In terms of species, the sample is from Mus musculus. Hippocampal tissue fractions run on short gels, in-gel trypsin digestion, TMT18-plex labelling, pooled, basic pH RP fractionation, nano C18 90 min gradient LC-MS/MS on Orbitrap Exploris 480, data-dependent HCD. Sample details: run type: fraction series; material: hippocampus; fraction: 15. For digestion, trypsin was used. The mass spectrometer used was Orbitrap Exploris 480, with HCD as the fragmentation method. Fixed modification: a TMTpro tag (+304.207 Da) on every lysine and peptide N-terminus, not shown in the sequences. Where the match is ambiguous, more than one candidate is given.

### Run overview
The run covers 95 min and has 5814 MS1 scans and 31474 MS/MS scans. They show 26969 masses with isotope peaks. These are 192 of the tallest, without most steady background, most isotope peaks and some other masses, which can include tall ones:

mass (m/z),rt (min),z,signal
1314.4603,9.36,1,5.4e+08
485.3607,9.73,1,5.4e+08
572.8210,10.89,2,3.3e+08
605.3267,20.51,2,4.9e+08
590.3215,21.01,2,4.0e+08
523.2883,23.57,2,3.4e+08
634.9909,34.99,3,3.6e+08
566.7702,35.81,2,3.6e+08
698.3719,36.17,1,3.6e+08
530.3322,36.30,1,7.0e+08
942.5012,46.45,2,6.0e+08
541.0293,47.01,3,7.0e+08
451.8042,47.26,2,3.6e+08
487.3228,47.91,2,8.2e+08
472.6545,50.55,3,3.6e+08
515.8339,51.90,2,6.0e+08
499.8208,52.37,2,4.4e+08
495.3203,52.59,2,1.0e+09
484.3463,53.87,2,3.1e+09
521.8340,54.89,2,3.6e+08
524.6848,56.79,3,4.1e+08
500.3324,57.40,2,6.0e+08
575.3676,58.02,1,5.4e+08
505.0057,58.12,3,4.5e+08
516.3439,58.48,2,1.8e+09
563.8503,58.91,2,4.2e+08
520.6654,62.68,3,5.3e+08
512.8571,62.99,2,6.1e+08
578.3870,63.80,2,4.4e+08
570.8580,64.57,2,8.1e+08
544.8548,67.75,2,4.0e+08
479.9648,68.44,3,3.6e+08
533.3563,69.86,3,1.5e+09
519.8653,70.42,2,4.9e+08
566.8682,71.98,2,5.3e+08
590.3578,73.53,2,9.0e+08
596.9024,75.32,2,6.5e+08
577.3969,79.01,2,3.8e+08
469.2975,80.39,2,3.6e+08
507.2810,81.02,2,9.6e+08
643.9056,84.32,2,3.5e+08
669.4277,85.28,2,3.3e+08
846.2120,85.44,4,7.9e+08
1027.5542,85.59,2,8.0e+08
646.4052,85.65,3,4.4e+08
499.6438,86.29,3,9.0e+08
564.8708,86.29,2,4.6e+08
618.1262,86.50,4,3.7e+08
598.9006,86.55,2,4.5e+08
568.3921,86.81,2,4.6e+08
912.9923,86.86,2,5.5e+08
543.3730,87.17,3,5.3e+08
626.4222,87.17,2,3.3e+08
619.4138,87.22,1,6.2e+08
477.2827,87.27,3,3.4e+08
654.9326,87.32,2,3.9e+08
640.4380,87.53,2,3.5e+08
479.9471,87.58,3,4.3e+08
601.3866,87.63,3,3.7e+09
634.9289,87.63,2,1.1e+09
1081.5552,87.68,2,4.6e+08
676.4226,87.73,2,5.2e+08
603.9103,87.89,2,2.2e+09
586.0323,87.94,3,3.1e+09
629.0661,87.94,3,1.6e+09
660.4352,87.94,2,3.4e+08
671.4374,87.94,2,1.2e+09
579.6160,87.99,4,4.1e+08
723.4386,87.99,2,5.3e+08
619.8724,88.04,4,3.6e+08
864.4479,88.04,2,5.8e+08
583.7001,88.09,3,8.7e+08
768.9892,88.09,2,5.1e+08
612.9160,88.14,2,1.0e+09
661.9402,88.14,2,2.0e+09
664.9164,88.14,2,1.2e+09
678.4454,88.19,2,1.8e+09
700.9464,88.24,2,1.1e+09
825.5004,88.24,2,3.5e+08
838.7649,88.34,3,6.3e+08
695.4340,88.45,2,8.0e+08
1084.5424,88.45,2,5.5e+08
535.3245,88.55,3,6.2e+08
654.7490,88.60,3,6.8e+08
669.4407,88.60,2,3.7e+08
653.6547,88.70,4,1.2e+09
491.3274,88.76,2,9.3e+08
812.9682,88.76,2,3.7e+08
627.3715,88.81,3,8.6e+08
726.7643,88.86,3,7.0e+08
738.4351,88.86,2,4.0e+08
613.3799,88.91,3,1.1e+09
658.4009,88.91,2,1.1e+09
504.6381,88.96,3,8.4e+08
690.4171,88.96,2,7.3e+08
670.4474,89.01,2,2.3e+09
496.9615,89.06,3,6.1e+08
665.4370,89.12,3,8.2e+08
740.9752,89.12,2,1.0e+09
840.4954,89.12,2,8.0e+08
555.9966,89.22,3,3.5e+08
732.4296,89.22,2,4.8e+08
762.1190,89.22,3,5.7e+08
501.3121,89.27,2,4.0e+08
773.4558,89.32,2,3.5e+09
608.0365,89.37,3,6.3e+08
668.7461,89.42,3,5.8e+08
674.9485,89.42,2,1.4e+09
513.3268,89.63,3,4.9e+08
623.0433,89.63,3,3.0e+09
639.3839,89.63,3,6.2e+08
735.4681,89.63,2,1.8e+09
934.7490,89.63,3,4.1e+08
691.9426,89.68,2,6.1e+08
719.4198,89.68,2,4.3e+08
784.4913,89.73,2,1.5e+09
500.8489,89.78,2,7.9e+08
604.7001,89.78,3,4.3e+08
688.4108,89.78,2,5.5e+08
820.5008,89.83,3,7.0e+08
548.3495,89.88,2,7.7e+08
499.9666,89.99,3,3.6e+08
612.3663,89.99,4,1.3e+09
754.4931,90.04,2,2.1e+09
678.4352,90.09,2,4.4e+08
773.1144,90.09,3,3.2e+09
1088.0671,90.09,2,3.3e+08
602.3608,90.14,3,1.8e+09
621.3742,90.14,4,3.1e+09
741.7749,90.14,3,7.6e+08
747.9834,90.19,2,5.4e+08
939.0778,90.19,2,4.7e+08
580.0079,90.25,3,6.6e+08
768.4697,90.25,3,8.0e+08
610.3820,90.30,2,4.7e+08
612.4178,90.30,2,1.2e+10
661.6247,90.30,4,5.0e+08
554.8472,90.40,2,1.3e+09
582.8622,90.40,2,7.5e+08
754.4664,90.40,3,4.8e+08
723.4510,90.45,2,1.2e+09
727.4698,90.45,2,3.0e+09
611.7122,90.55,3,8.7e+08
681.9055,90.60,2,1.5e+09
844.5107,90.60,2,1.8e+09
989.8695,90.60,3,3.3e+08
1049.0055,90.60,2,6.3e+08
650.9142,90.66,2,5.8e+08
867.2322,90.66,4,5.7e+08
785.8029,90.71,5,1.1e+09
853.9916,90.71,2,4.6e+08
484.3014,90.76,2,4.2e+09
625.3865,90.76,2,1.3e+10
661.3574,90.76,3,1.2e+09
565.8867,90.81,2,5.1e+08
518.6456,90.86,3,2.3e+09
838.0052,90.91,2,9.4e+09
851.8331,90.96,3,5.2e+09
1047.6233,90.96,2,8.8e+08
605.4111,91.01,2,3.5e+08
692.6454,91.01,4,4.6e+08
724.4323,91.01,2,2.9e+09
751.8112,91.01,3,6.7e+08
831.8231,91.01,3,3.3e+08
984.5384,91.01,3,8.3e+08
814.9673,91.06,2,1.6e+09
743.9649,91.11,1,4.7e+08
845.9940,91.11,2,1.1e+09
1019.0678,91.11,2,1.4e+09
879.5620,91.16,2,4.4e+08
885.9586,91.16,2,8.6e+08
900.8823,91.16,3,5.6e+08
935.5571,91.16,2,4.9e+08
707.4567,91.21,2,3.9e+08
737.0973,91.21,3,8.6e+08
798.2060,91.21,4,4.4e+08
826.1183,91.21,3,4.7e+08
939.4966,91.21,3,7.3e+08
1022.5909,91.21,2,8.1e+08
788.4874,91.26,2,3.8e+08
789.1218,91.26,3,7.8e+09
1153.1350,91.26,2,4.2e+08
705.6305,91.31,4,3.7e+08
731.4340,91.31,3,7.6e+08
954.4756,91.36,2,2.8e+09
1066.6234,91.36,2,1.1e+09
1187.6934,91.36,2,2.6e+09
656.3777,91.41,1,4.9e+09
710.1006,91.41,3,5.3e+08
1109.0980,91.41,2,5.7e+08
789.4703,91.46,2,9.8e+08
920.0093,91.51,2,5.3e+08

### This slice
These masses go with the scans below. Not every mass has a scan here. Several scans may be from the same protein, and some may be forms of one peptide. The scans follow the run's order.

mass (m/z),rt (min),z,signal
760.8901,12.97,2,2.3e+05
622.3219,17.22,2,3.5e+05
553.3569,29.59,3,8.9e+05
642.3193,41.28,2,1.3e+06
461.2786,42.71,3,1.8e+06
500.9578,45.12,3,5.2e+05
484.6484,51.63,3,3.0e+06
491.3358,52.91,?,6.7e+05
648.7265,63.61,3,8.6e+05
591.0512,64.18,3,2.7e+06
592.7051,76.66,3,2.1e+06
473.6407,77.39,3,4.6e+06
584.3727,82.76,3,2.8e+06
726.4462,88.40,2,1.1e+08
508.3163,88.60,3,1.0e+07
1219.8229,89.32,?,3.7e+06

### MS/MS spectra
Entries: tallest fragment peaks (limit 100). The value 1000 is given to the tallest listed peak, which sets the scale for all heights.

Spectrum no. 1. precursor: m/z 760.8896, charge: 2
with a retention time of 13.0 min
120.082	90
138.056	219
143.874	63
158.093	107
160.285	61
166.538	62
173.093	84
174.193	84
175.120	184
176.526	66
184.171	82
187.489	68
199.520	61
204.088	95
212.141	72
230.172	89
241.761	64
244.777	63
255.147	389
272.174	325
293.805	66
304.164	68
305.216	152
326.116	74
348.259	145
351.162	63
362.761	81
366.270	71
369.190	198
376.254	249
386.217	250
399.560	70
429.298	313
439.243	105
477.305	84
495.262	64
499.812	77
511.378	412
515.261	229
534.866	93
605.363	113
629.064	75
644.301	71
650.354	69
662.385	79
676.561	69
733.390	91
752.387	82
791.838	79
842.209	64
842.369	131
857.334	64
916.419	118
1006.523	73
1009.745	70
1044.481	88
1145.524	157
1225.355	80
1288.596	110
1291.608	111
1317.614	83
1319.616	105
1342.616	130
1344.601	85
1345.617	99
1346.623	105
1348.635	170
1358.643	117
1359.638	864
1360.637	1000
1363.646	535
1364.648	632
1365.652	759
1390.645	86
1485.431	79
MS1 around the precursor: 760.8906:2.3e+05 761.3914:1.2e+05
Ranking:
1. ATQGNTEENPR (99%)
Source protein: Death-inducer obliterator 1 (Dido1, Q8C9B9)
Ion assignments: 158.093 is y1-NH3, 175.120 is y1, 255.147 is y2-NH3, 272.174 is y2, 305.216 is cleaved tag, 348.259 is a1, 369.190 is y3-NH3, 376.254 is b1, 386.217 is y3, 477.305 is b2, 515.261 is y4, 605.363 is b3, 644.301 is y5, 662.385 is b4, 842.369 is y7-NH3, 916.419 is y8, 1006.523 is b7, 1044.481 is y9, 1145.524 is y10

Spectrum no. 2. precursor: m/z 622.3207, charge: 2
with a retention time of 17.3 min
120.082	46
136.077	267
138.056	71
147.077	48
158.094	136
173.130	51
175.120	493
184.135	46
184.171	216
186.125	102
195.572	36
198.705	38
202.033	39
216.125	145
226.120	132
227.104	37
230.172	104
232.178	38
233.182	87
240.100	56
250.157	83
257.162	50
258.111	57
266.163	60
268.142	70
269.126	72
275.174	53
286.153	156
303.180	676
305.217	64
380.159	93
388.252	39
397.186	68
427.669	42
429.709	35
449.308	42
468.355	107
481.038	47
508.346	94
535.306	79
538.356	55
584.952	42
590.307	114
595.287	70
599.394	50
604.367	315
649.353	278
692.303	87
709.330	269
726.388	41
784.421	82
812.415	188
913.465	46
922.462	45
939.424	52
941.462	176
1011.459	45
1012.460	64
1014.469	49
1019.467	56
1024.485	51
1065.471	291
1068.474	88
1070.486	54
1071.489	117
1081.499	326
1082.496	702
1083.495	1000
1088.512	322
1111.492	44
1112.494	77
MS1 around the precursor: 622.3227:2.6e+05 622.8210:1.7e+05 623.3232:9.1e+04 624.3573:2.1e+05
Ranking:
1. TENYEQR (90%)
Source protein: TRAF family member-associated NF-kappa-B activator (Tank, P70347)
Ion assignments: 136.077 is Y immonium, 158.094 is y1-NH3, 175.120 is y1, 286.153 is y2-NH3, 303.180 is y2, 305.217 is cleaved tag, 535.306 is b2, 595.287 is y4, 649.353 is b3, 692.303 is y5-NH3, 709.330 is y5, 784.421 is a4, 812.415 is b4, 913.465 is a5, 941.462 is b5

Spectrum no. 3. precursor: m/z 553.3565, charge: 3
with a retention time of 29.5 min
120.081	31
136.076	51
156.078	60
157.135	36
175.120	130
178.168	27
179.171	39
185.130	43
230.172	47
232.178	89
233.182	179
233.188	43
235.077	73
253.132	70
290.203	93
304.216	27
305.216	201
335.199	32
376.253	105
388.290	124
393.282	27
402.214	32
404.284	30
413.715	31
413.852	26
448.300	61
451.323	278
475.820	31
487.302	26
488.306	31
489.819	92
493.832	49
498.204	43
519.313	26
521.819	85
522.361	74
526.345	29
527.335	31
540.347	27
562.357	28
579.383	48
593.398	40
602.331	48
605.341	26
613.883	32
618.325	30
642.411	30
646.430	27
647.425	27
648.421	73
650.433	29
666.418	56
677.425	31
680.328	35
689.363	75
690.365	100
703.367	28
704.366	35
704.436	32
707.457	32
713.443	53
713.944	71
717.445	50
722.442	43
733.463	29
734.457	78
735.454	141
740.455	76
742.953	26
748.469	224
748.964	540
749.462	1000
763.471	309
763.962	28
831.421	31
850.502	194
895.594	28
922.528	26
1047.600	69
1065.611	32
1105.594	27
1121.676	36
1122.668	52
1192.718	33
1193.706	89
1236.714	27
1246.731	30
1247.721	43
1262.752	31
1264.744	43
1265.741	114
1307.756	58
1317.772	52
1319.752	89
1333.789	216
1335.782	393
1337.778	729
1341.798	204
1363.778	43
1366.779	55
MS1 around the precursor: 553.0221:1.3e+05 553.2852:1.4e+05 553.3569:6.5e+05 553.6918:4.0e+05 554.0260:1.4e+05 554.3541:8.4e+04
Ranking:
1. AKSPSQK (90%)
Source protein: Core histone macro-H2A.1 (Macroh2a1, Q9QZQ8)
Ion assignments: 305.216 is cleaved tag, 376.253 is b1, 448.300 is b3++, 451.323 is y1, 540.347 is b5++, 562.357 is y2-NH3, 579.383 is y2, 666.418 is y3, 763.471 is y4, 850.502 is y5, 895.594 is b3

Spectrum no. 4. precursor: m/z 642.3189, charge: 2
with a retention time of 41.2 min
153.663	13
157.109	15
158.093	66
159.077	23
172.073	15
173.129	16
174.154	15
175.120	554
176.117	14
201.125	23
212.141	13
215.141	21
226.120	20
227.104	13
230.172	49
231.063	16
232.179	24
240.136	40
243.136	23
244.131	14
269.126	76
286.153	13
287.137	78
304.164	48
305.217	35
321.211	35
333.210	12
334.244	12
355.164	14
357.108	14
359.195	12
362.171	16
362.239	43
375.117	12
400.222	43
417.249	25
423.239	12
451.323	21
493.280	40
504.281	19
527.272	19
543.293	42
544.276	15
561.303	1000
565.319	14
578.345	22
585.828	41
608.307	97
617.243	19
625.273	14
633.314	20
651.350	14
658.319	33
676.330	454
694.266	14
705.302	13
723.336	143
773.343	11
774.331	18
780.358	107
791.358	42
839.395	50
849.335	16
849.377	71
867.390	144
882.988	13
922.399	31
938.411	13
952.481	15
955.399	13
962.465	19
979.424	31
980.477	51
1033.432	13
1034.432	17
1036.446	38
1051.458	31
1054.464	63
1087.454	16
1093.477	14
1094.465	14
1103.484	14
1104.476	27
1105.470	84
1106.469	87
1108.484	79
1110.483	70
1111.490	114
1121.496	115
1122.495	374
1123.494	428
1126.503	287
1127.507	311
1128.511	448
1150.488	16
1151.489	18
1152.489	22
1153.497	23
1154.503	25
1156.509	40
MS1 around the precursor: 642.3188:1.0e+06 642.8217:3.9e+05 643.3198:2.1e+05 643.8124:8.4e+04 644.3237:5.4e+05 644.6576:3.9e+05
Ranking:
1. GMDDGSLER (99%)
Source protein: DENN domain-containing protein 5A (Dennd5a, Q6PAL8)
Ion assignments: 157.109 is y1-H2O, 158.093 is y1-NH3, 173.129 is int(SL-CO), 175.120 is y1, 201.125 is int(SL), 215.141 is int(LE-CO), 231.063 is int(DD), 243.136 is int(LE), 244.131 is y4-NH3++, 286.153 is y2-H2O, 287.137 is y2-NH3, 304.164 is y2, 305.217 is cleaved tag, 334.244 is a1, 362.239 is b1, 375.117 is int(DDGS), 400.222 is y3-NH3, 417.249 is y3, 493.280 is b2, 504.281 is y4, 543.293 is y5-H2O, 544.276 is y5-NH3, 561.303 is y5, 608.307 is b3, 633.314 is p-H2O++, 658.319 is y6-H2O, 676.330 is y6, 723.336 is b4, 773.343 is y7-H2O, 774.331 is y7-NH3, 780.358 is b5, 791.358 is y7, 839.395 is a6, 849.377 is b6-H2O, 867.390 is b6, 922.399 is y8, 952.481 is a7, 962.465 is b7-H2O, 980.477 is b7

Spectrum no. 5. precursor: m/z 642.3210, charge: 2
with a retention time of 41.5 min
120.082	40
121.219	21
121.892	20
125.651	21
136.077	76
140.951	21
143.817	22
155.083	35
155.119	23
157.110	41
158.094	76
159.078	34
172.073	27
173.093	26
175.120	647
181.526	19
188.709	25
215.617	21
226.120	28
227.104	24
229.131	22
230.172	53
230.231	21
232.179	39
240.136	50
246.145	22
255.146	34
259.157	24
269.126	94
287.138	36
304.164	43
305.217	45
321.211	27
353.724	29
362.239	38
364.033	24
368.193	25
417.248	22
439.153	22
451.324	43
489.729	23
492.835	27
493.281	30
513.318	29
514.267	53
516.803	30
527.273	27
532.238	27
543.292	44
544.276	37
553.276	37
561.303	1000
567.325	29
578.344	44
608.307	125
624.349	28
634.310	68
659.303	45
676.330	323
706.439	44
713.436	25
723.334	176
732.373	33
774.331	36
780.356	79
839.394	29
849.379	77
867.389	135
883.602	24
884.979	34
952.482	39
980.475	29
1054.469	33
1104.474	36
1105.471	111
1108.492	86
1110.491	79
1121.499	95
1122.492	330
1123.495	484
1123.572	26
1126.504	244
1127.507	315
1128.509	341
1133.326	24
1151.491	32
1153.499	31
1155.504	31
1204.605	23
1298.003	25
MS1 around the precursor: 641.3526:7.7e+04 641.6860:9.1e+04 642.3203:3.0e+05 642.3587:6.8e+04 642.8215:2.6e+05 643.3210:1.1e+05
Same precursor as scan 4 and at about the same time. Recurring here: that scan's b5, b6, b7, y1, y2, y3, y5 and y6.
Ranking:
1. GMDDGSLER (99%)
Source protein: DENN domain-containing protein 5A (Dennd5a, Q6PAL8)
Ion assignments: 157.110 is y1-H2O, 158.094 is y1-NH3, 175.120 is y1, 287.138 is y2-NH3, 304.164 is y2, 305.217 is cleaved tag, 362.239 is b1, 417.248 is y3, 493.281 is b2, 543.292 is y5-H2O, 544.276 is y5-NH3, 561.303 is y5, 608.307 is b3, 659.303 is y6-NH3, 676.330 is y6, 723.334 is b4, 774.331 is y7-NH3, 780.356 is b5, 839.394 is a6, 849.379 is b6-H2O, 867.389 is b6, 952.482 is a7, 980.475 is b7

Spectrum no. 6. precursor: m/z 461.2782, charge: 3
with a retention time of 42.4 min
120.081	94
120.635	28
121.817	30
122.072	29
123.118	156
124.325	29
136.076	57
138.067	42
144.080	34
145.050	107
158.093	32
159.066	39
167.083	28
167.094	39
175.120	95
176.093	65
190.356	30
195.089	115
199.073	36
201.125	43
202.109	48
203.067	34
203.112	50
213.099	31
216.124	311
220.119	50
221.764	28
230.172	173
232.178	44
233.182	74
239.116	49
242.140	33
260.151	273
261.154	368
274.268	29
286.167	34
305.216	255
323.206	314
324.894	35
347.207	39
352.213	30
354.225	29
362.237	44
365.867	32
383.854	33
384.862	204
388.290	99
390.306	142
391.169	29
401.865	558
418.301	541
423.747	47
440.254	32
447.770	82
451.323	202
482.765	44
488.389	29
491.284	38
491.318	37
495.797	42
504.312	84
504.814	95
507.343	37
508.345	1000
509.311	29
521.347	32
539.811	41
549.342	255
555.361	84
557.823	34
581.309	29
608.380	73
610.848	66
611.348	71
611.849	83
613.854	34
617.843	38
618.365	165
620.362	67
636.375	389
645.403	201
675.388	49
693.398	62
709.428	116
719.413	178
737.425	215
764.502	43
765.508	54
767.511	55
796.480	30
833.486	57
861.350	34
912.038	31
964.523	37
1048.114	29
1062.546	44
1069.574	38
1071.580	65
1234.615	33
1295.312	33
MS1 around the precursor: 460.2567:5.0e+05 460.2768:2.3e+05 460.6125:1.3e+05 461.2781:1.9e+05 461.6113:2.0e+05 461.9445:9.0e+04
Ranking:
1. IMSTHGK (99%)
Source protein: Armadillo repeat-containing protein 8 (Armc8, Q9DBR3)
Ion assignments: 305.216 is cleaved tag, 323.206 is y3++, 390.306 is a1, 418.301 is b1, 451.323 is y1, 482.765 is y6++, 491.318 is y2-NH3, 508.345 is y2, 521.347 is a2, 549.342 is b2, 608.380 is a3, 618.365 is b3-H2O, 636.375 is b3, 645.403 is y3, 709.428 is a4, 719.413 is b4-H2O, 737.425 is b4, 833.486 is y5, 964.523 is y6

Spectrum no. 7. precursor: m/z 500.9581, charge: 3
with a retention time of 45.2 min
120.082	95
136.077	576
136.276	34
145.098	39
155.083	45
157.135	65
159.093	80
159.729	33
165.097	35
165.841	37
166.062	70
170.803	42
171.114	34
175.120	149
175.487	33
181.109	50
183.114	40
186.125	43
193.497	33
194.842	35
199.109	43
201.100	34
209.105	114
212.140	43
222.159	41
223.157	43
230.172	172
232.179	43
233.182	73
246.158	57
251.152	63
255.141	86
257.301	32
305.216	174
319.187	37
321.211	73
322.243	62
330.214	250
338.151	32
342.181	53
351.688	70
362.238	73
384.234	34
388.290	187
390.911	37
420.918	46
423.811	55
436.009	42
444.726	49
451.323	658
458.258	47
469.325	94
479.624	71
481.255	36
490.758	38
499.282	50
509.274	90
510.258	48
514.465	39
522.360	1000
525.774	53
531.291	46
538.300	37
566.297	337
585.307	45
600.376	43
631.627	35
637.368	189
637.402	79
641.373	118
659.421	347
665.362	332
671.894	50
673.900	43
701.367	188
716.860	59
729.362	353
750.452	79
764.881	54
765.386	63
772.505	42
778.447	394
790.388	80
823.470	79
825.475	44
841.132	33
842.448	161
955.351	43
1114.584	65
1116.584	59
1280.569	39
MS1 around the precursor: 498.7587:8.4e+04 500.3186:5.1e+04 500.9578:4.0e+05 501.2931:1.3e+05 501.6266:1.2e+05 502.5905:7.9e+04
Ranking:
1. GM(ox)GYLHAK (99%)
Source protein: Kinase suppressor of Ras 1 (Ksr1, Q61097) (or a close relative)
Ion assignments: 136.077 is Y immonium, 181.109 is int(HA-CO), 209.105 is int(HA), 223.157 is int(LH-CO), 251.152 is int(LH), 305.216 is cleaved tag, 330.214 is y3++, 362.238 is b1, 451.323 is y1, 479.624 is p-CH4SO+++, 481.255 is b6-H2O++, 509.274 is b2, 522.360 is y2, 525.774 is b7++, 538.300 is a3, 566.297 is b3, 659.421 is y3, 665.362 is b4-CH4SO, 701.367 is a4, 729.362 is b4, 772.505 is y4, 778.447 is b5-CH4SO, 842.448 is b5

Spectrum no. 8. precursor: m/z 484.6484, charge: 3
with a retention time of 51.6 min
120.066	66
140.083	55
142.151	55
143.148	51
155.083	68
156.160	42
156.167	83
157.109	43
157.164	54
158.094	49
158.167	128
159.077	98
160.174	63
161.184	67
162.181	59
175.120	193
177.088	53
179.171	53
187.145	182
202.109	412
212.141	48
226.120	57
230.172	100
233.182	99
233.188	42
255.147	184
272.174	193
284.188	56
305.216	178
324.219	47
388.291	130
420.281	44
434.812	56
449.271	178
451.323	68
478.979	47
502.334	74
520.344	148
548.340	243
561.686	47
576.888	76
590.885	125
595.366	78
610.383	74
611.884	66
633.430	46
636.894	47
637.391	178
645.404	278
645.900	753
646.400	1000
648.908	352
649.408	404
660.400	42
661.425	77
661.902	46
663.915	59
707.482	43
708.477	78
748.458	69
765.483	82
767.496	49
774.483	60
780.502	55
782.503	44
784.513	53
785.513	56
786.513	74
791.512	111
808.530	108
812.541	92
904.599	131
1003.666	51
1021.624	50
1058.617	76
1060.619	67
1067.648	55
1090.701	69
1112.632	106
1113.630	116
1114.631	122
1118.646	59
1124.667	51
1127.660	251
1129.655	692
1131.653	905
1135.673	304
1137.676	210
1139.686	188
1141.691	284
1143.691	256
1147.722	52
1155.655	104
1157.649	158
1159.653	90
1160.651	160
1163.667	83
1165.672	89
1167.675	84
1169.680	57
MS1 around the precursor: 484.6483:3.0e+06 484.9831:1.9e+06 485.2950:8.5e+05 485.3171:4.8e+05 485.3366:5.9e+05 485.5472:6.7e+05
Ranking:
1. GSVLSKPR (90%)
Source protein: Isoform 12 of Potassium voltage-gated channel subfamily KQT member 2 (Kcnq2, Q9Z351-12) (or a close relative)
Ion assignments: 157.109 is y1-H2O, 158.094 is y1-NH3, 175.120 is y1, 255.147 is y2-NH3, 272.174 is y2, 305.216 is cleaved tag, 449.271 is b2, 502.334 is y6++, 520.344 is a3, 548.340 is b3, 590.885 is b6++, 633.430 is a4, 661.425 is b4, 748.458 is b5, 774.483 is y4-NH3, 791.512 is y4, 904.599 is y5, 1003.666 is y6, 1090.701 is y7

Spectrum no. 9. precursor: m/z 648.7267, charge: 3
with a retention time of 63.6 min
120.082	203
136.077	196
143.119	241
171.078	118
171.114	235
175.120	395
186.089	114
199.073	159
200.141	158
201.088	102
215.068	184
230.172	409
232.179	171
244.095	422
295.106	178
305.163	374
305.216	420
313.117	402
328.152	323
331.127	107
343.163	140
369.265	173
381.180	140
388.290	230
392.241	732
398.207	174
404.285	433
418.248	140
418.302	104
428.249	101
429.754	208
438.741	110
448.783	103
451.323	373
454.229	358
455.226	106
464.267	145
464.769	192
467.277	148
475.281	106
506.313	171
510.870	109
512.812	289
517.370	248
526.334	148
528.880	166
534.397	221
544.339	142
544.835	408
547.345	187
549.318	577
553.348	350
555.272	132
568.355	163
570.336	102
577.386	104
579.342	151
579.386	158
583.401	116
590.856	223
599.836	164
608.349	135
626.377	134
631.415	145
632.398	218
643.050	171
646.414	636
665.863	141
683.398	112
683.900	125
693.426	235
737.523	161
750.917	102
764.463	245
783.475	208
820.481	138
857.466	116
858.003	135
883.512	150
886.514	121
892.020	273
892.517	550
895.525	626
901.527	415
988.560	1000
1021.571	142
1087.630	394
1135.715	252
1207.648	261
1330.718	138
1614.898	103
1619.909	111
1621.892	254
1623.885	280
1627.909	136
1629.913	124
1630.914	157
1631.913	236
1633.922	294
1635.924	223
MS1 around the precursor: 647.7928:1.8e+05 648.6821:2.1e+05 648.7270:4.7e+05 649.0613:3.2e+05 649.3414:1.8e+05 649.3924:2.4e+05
Ranking:
1. KWQEANQK (90%)
Source protein: Mitotic spindle assembly checkpoint protein MAD1 (Mad1l1, Q9WTX8)
Ion assignments: 305.216 is cleaved tag, 369.265 is b1++, 438.741 is y5-NH3++, 451.323 is y1, 526.334 is b3++, 579.386 is y2, 590.856 is b4++, 626.377 is b5++, 643.050 is p-NH3+++, 683.398 is b6++, 683.900 is b6++ isotope, 693.426 is y3, 737.523 is b1, 764.463 is y4, 1021.571 is y6, 1207.648 is y7

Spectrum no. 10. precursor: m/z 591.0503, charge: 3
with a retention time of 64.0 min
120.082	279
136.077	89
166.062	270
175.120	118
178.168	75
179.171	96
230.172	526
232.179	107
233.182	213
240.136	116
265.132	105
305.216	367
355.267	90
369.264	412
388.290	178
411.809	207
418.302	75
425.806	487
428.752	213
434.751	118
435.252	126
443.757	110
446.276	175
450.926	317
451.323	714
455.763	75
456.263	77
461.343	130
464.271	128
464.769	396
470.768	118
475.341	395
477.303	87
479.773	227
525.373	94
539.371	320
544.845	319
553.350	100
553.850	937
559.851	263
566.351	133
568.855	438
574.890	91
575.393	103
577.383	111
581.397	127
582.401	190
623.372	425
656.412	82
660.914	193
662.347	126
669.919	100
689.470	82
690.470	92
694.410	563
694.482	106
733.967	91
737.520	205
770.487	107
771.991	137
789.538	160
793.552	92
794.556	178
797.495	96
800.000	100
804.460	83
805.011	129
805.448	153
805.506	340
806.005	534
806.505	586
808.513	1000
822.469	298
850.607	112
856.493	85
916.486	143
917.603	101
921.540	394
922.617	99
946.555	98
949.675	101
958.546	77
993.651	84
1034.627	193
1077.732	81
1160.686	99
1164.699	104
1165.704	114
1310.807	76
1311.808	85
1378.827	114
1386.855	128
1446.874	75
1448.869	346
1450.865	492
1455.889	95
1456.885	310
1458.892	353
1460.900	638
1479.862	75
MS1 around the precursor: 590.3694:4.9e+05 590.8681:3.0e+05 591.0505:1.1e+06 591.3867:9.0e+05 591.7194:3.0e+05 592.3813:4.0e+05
Ranking:
1. KIVQAGDK (99%)
Source protein: Mitochondrial adenyl nucleotide antiporter SLC25A25 (Slc25a25, A2ASZ8)
Ion assignments: 305.216 is cleaved tag, 369.264 is b1++, 425.806 is b2++, 451.323 is y1, 475.341 is b3++, 539.371 is b4++, 566.351 is y2, 574.890 is b5++, 575.393 is b5++ isotope, 623.372 is y3, 660.914 is b7++, 694.410 is y4, 737.520 is b1, 804.460 is y5-H2O, 805.448 is y5-NH3, 822.469 is y5, 850.607 is b2, 921.540 is y6, 949.675 is b3, 1034.627 is y7, 1077.732 is b4

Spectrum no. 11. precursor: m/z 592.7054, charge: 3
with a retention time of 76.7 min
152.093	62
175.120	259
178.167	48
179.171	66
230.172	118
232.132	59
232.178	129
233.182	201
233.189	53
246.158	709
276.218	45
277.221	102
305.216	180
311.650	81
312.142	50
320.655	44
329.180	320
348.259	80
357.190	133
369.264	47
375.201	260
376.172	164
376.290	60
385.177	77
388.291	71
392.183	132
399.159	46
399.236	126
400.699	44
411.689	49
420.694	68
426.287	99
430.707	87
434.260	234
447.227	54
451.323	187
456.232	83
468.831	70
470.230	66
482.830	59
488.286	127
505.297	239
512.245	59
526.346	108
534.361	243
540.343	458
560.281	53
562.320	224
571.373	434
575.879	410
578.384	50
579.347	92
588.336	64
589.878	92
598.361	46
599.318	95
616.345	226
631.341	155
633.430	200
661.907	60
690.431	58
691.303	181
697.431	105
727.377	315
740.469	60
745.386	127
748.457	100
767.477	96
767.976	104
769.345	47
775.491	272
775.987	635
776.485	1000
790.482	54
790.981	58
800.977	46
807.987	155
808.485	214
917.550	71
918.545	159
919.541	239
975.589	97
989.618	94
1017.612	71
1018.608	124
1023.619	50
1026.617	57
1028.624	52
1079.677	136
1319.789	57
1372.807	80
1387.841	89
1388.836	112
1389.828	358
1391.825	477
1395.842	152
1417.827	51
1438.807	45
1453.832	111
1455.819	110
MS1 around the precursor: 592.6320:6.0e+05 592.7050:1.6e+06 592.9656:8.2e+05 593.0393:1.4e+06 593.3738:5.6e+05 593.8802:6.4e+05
Ranking:
1. KNLDVM(ox)K (90%)
Source protein: Nucleolar protein 56 (Nop56, Q9D6Z1)
Ion assignments: 305.216 is cleaved tag, 369.264 is b1++, 426.287 is b2++, 451.323 is y1, 482.830 is b3++, 534.361 is y2-CH4SO, 540.343 is b4++, 571.373 is p-CH4SO+++, 589.878 is b5++, 598.361 is y2, 633.430 is y3-CH4SO, 697.431 is y3, 748.457 is y4-CH4SO, 975.589 is y6-CH4SO, 1079.677 is b4

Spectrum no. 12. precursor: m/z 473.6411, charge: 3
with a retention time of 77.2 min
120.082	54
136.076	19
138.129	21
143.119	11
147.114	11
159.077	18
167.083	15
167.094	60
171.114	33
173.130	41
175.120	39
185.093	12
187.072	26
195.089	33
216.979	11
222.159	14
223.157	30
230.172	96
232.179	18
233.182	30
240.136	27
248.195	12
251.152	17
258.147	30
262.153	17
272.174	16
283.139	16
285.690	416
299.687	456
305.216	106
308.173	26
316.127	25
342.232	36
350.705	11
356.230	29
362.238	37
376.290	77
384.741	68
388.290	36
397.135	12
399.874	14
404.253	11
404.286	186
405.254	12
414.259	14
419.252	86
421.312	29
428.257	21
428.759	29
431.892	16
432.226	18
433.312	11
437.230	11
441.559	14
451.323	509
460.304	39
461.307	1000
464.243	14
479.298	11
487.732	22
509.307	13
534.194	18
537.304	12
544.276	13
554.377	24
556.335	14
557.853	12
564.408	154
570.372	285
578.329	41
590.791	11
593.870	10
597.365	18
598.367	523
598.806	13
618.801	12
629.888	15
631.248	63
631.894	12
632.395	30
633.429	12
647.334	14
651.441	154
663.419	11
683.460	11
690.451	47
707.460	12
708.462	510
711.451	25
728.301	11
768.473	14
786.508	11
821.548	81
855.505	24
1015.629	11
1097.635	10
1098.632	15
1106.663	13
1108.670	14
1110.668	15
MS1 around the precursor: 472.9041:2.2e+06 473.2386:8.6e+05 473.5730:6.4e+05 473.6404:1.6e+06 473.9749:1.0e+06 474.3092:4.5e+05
Ranking:
1. VGHIGSLK (99%)
Source protein: Intermembrane lipid transfer protein VPS13A (Vps13a, Q5H8C4)
Ion assignments: 143.119 is int(IG-CO), 167.094 is int(GH-CO), 171.114 is int(IG), 195.089 is int(GH), 223.157 is int(HI-CO), 240.136 is int(IGS-H2O), 251.152 is int(HI), 258.147 is int(IGS), 299.687 is b3++, 305.216 is cleaved tag, 308.173 is int(GHI), 356.230 is b4++, 376.290 is a1, 384.741 is b5++, 404.286 is b1, 419.252 is b6-H2O++, 428.257 is b6++, 433.312 is a2, 451.323 is y1, 461.307 is b2, 564.408 is y2, 570.372 is a3, 598.367 is b3, 633.429 is y3-H2O, 651.441 is y3, 683.460 is a4, 690.451 is y4-H2O, 708.462 is y4, 711.451 is b4, 768.473 is b5, 821.548 is y5, 855.505 is b6, 1015.629 is y7

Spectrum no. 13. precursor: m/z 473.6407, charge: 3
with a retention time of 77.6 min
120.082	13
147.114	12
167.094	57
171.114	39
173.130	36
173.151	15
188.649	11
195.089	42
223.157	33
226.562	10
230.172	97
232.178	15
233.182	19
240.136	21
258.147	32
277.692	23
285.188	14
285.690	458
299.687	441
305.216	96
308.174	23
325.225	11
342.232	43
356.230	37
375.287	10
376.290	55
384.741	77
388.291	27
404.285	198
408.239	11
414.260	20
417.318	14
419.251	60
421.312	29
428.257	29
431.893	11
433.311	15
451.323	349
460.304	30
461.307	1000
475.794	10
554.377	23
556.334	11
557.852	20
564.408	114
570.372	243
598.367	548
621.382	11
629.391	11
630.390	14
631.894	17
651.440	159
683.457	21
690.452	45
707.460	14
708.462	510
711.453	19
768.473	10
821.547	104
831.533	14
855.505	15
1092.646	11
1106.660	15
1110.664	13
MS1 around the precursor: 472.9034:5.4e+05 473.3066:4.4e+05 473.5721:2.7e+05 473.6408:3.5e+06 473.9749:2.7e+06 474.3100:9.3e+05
The same precursor as scan 12 and at about the same time. The peaks in common include scan 12's b5++, b6, b6++, y1, y2, y3, y4 and y5.
Ranking:
1. VGHIGSLK (99%)
Source protein: Intermembrane lipid transfer protein VPS13A (Vps13a, Q5H8C4)
Ion assignments: 167.094 is int(GH-CO), 171.114 is int(IG), 195.089 is int(GH), 240.136 is int(IGS-H2O), 258.147 is int(IGS), 299.687 is b3++, 305.216 is cleaved tag, 308.174 is int(GHI), 356.230 is b4++, 376.290 is a1, 384.741 is b5++, 404.285 is b1, 419.251 is b6-H2O++, 428.257 is b6++, 433.311 is a2, 451.323 is y1, 461.307 is b2, 475.794 is b7-H2O++, 564.408 is y2, 570.372 is a3, 598.367 is b3, 651.440 is y3, 683.457 is a4, 690.452 is y4-H2O, 708.462 is y4, 711.453 is b4, 768.473 is b5, 821.547 is y5, 855.505 is b6

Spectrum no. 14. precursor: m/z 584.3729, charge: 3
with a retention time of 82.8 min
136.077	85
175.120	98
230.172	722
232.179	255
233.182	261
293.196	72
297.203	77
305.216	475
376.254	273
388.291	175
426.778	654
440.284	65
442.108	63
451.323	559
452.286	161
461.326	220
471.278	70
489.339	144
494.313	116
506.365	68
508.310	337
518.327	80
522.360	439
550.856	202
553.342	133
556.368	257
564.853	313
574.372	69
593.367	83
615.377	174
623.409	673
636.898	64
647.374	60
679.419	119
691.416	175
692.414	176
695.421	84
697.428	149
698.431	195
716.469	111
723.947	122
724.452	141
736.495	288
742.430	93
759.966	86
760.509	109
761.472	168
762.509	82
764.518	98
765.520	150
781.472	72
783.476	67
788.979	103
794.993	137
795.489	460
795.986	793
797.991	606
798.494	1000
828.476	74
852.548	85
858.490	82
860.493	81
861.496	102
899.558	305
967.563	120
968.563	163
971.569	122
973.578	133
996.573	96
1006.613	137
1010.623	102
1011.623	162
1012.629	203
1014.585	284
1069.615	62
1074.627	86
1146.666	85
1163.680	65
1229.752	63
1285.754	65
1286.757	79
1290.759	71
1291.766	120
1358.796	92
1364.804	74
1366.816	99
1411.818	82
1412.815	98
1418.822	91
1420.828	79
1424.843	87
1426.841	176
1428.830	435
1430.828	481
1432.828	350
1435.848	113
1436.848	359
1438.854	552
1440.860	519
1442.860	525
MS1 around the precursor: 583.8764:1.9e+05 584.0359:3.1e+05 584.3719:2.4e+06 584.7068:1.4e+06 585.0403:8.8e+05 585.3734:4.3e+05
Ranking:
1. KDYITAK (90%)
2. DKYITAK (5%)
Another sequence also explains some of the peaks.
Source protein: Arf-GAP with SH3 domain, ANK repeat and PH domain-containing protein 2 (Asap2, Q7SIG6)
Ion assignments (best match): 136.077 is Y immonium, 305.216 is cleaved tag, 426.778 is b2++, 451.323 is y1, 508.310 is b3++, 522.360 is y2, 564.853 is b4++, 615.377 is b5++, 623.409 is y3, 736.495 is y4, 852.548 is b2, 899.558 is y5, 996.573 is y6-H2O, 1014.585 is y6, 1229.752 is b5

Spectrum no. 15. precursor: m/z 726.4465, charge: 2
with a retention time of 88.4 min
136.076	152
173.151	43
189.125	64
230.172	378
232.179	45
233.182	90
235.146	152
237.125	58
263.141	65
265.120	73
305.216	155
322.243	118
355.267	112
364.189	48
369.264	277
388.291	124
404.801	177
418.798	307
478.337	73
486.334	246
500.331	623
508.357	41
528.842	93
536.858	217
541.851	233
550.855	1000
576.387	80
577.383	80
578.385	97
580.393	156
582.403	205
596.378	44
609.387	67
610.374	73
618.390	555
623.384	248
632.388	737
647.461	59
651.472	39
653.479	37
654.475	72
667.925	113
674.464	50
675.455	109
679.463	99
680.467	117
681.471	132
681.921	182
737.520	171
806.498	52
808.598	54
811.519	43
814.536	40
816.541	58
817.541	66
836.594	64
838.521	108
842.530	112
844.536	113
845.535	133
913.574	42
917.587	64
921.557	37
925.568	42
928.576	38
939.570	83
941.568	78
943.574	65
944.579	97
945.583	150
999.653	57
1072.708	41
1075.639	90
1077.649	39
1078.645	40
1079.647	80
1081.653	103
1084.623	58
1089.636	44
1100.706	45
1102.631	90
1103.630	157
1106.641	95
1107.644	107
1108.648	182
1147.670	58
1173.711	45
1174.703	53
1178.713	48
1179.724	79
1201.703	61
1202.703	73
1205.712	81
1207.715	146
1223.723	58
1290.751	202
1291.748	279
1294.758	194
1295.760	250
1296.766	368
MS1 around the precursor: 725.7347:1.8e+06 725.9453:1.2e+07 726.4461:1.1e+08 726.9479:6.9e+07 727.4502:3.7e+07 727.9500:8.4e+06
Ranking:
1. KVYTYVA (90%)
Source protein: Cullin-3 (Cul3, Q9JLV5)
Ion assignments: 136.076 is Y immonium, 189.125 is y2, 305.216 is cleaved tag, 364.189 is int(VYT), 541.851 is b4-H2O++, 550.855 is b4++, 623.384 is b5-H2O++, 632.388 is b5++, 681.921 is b6++, 737.520 is b1, 808.598 is a2, 836.594 is b2, 999.653 is b3, 1072.708 is a4, 1100.706 is b4

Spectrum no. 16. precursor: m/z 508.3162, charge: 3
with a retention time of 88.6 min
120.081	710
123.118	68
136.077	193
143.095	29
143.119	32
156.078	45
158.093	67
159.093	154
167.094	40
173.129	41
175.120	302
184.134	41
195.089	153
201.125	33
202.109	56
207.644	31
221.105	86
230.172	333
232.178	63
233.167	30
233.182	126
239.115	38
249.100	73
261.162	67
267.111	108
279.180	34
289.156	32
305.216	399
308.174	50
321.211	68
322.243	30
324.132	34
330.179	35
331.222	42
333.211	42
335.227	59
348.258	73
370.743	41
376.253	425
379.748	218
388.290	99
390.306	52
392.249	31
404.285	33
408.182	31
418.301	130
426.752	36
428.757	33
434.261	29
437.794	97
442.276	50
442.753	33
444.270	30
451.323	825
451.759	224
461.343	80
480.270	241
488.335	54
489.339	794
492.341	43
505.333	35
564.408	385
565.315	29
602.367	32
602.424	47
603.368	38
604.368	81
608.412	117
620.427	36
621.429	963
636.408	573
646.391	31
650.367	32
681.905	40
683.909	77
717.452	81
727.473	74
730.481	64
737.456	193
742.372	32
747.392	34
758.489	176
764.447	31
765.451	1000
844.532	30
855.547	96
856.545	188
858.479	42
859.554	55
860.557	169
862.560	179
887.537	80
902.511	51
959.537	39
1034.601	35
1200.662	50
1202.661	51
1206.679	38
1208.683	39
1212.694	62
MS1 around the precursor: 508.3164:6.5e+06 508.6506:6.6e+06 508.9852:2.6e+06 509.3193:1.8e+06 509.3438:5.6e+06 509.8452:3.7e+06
Ranking:
1. ALFEHGLK (99%)
Source protein: Small G protein signaling modulator 3 (Sgsm3, Q8VCZ6)
Ion assignments: 120.081 is F immonium, 167.094 is int(HG-CO), 195.089 is int(HG), 233.167 is int(LF-CO), 239.115 is int(EH-CO), 249.100 is int(EH-H2O), 261.162 is int(LF), 267.111 is int(EH), 305.216 is cleaved tag, 308.174 is int(HGL), 324.132 is int(EHG), 348.258 is a1, 376.253 is b1, 379.748 is y4++, 442.753 is b5-H2O++, 444.270 is y5++, 451.323 is y1, 451.759 is b5++, 461.343 is a2, 480.270 is b6++, 489.339 is b2, 564.408 is y2, 608.412 is a3, 621.429 is y3, 636.408 is b3, 737.456 is a4, 758.489 is y4, 765.451 is b4, 887.537 is y5, 902.511 is b5, 959.537 is b6, 1034.601 is y6

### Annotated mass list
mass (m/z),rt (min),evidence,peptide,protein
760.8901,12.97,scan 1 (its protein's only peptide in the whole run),ATQGNTEENPR,Dido1 (rests on one peptide)
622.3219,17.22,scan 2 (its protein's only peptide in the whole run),TENYEQR,Tank (rests on one peptide)
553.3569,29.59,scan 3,AKSPSQK,Macroh2a1
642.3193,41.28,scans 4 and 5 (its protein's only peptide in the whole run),GMDDGSLER,Dennd5a (rests on one peptide)
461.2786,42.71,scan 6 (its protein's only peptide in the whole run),IMSTHGK,Armc8 (rests on one peptide)
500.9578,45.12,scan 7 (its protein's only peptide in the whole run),GM(ox)GYLHAK,Ksr1 (or a close relative) (rests on one peptide)
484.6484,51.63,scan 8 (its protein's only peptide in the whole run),GSVLSKPR,Kcnq2 (or a close relative) (rests on one peptide)
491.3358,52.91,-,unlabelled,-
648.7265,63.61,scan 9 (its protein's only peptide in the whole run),KWQEANQK,Mad1l1 (rests on one peptide)
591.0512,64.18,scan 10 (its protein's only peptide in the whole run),KIVQAGDK,Slc25a25 (rests on one peptide)
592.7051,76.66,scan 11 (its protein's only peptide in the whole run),KNLDVM(ox)K,Nop56 (rests on one peptide)
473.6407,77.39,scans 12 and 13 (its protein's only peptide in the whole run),VGHIGSLK,Vps13a (rests on one peptide)
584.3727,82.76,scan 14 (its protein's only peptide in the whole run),KDYITAK,Asap2 (rests on one peptide)
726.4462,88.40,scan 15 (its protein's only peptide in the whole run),KVYTYVA,Cul3 (rests on one peptide)
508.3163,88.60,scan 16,ALFEHGLK,Sgsm3
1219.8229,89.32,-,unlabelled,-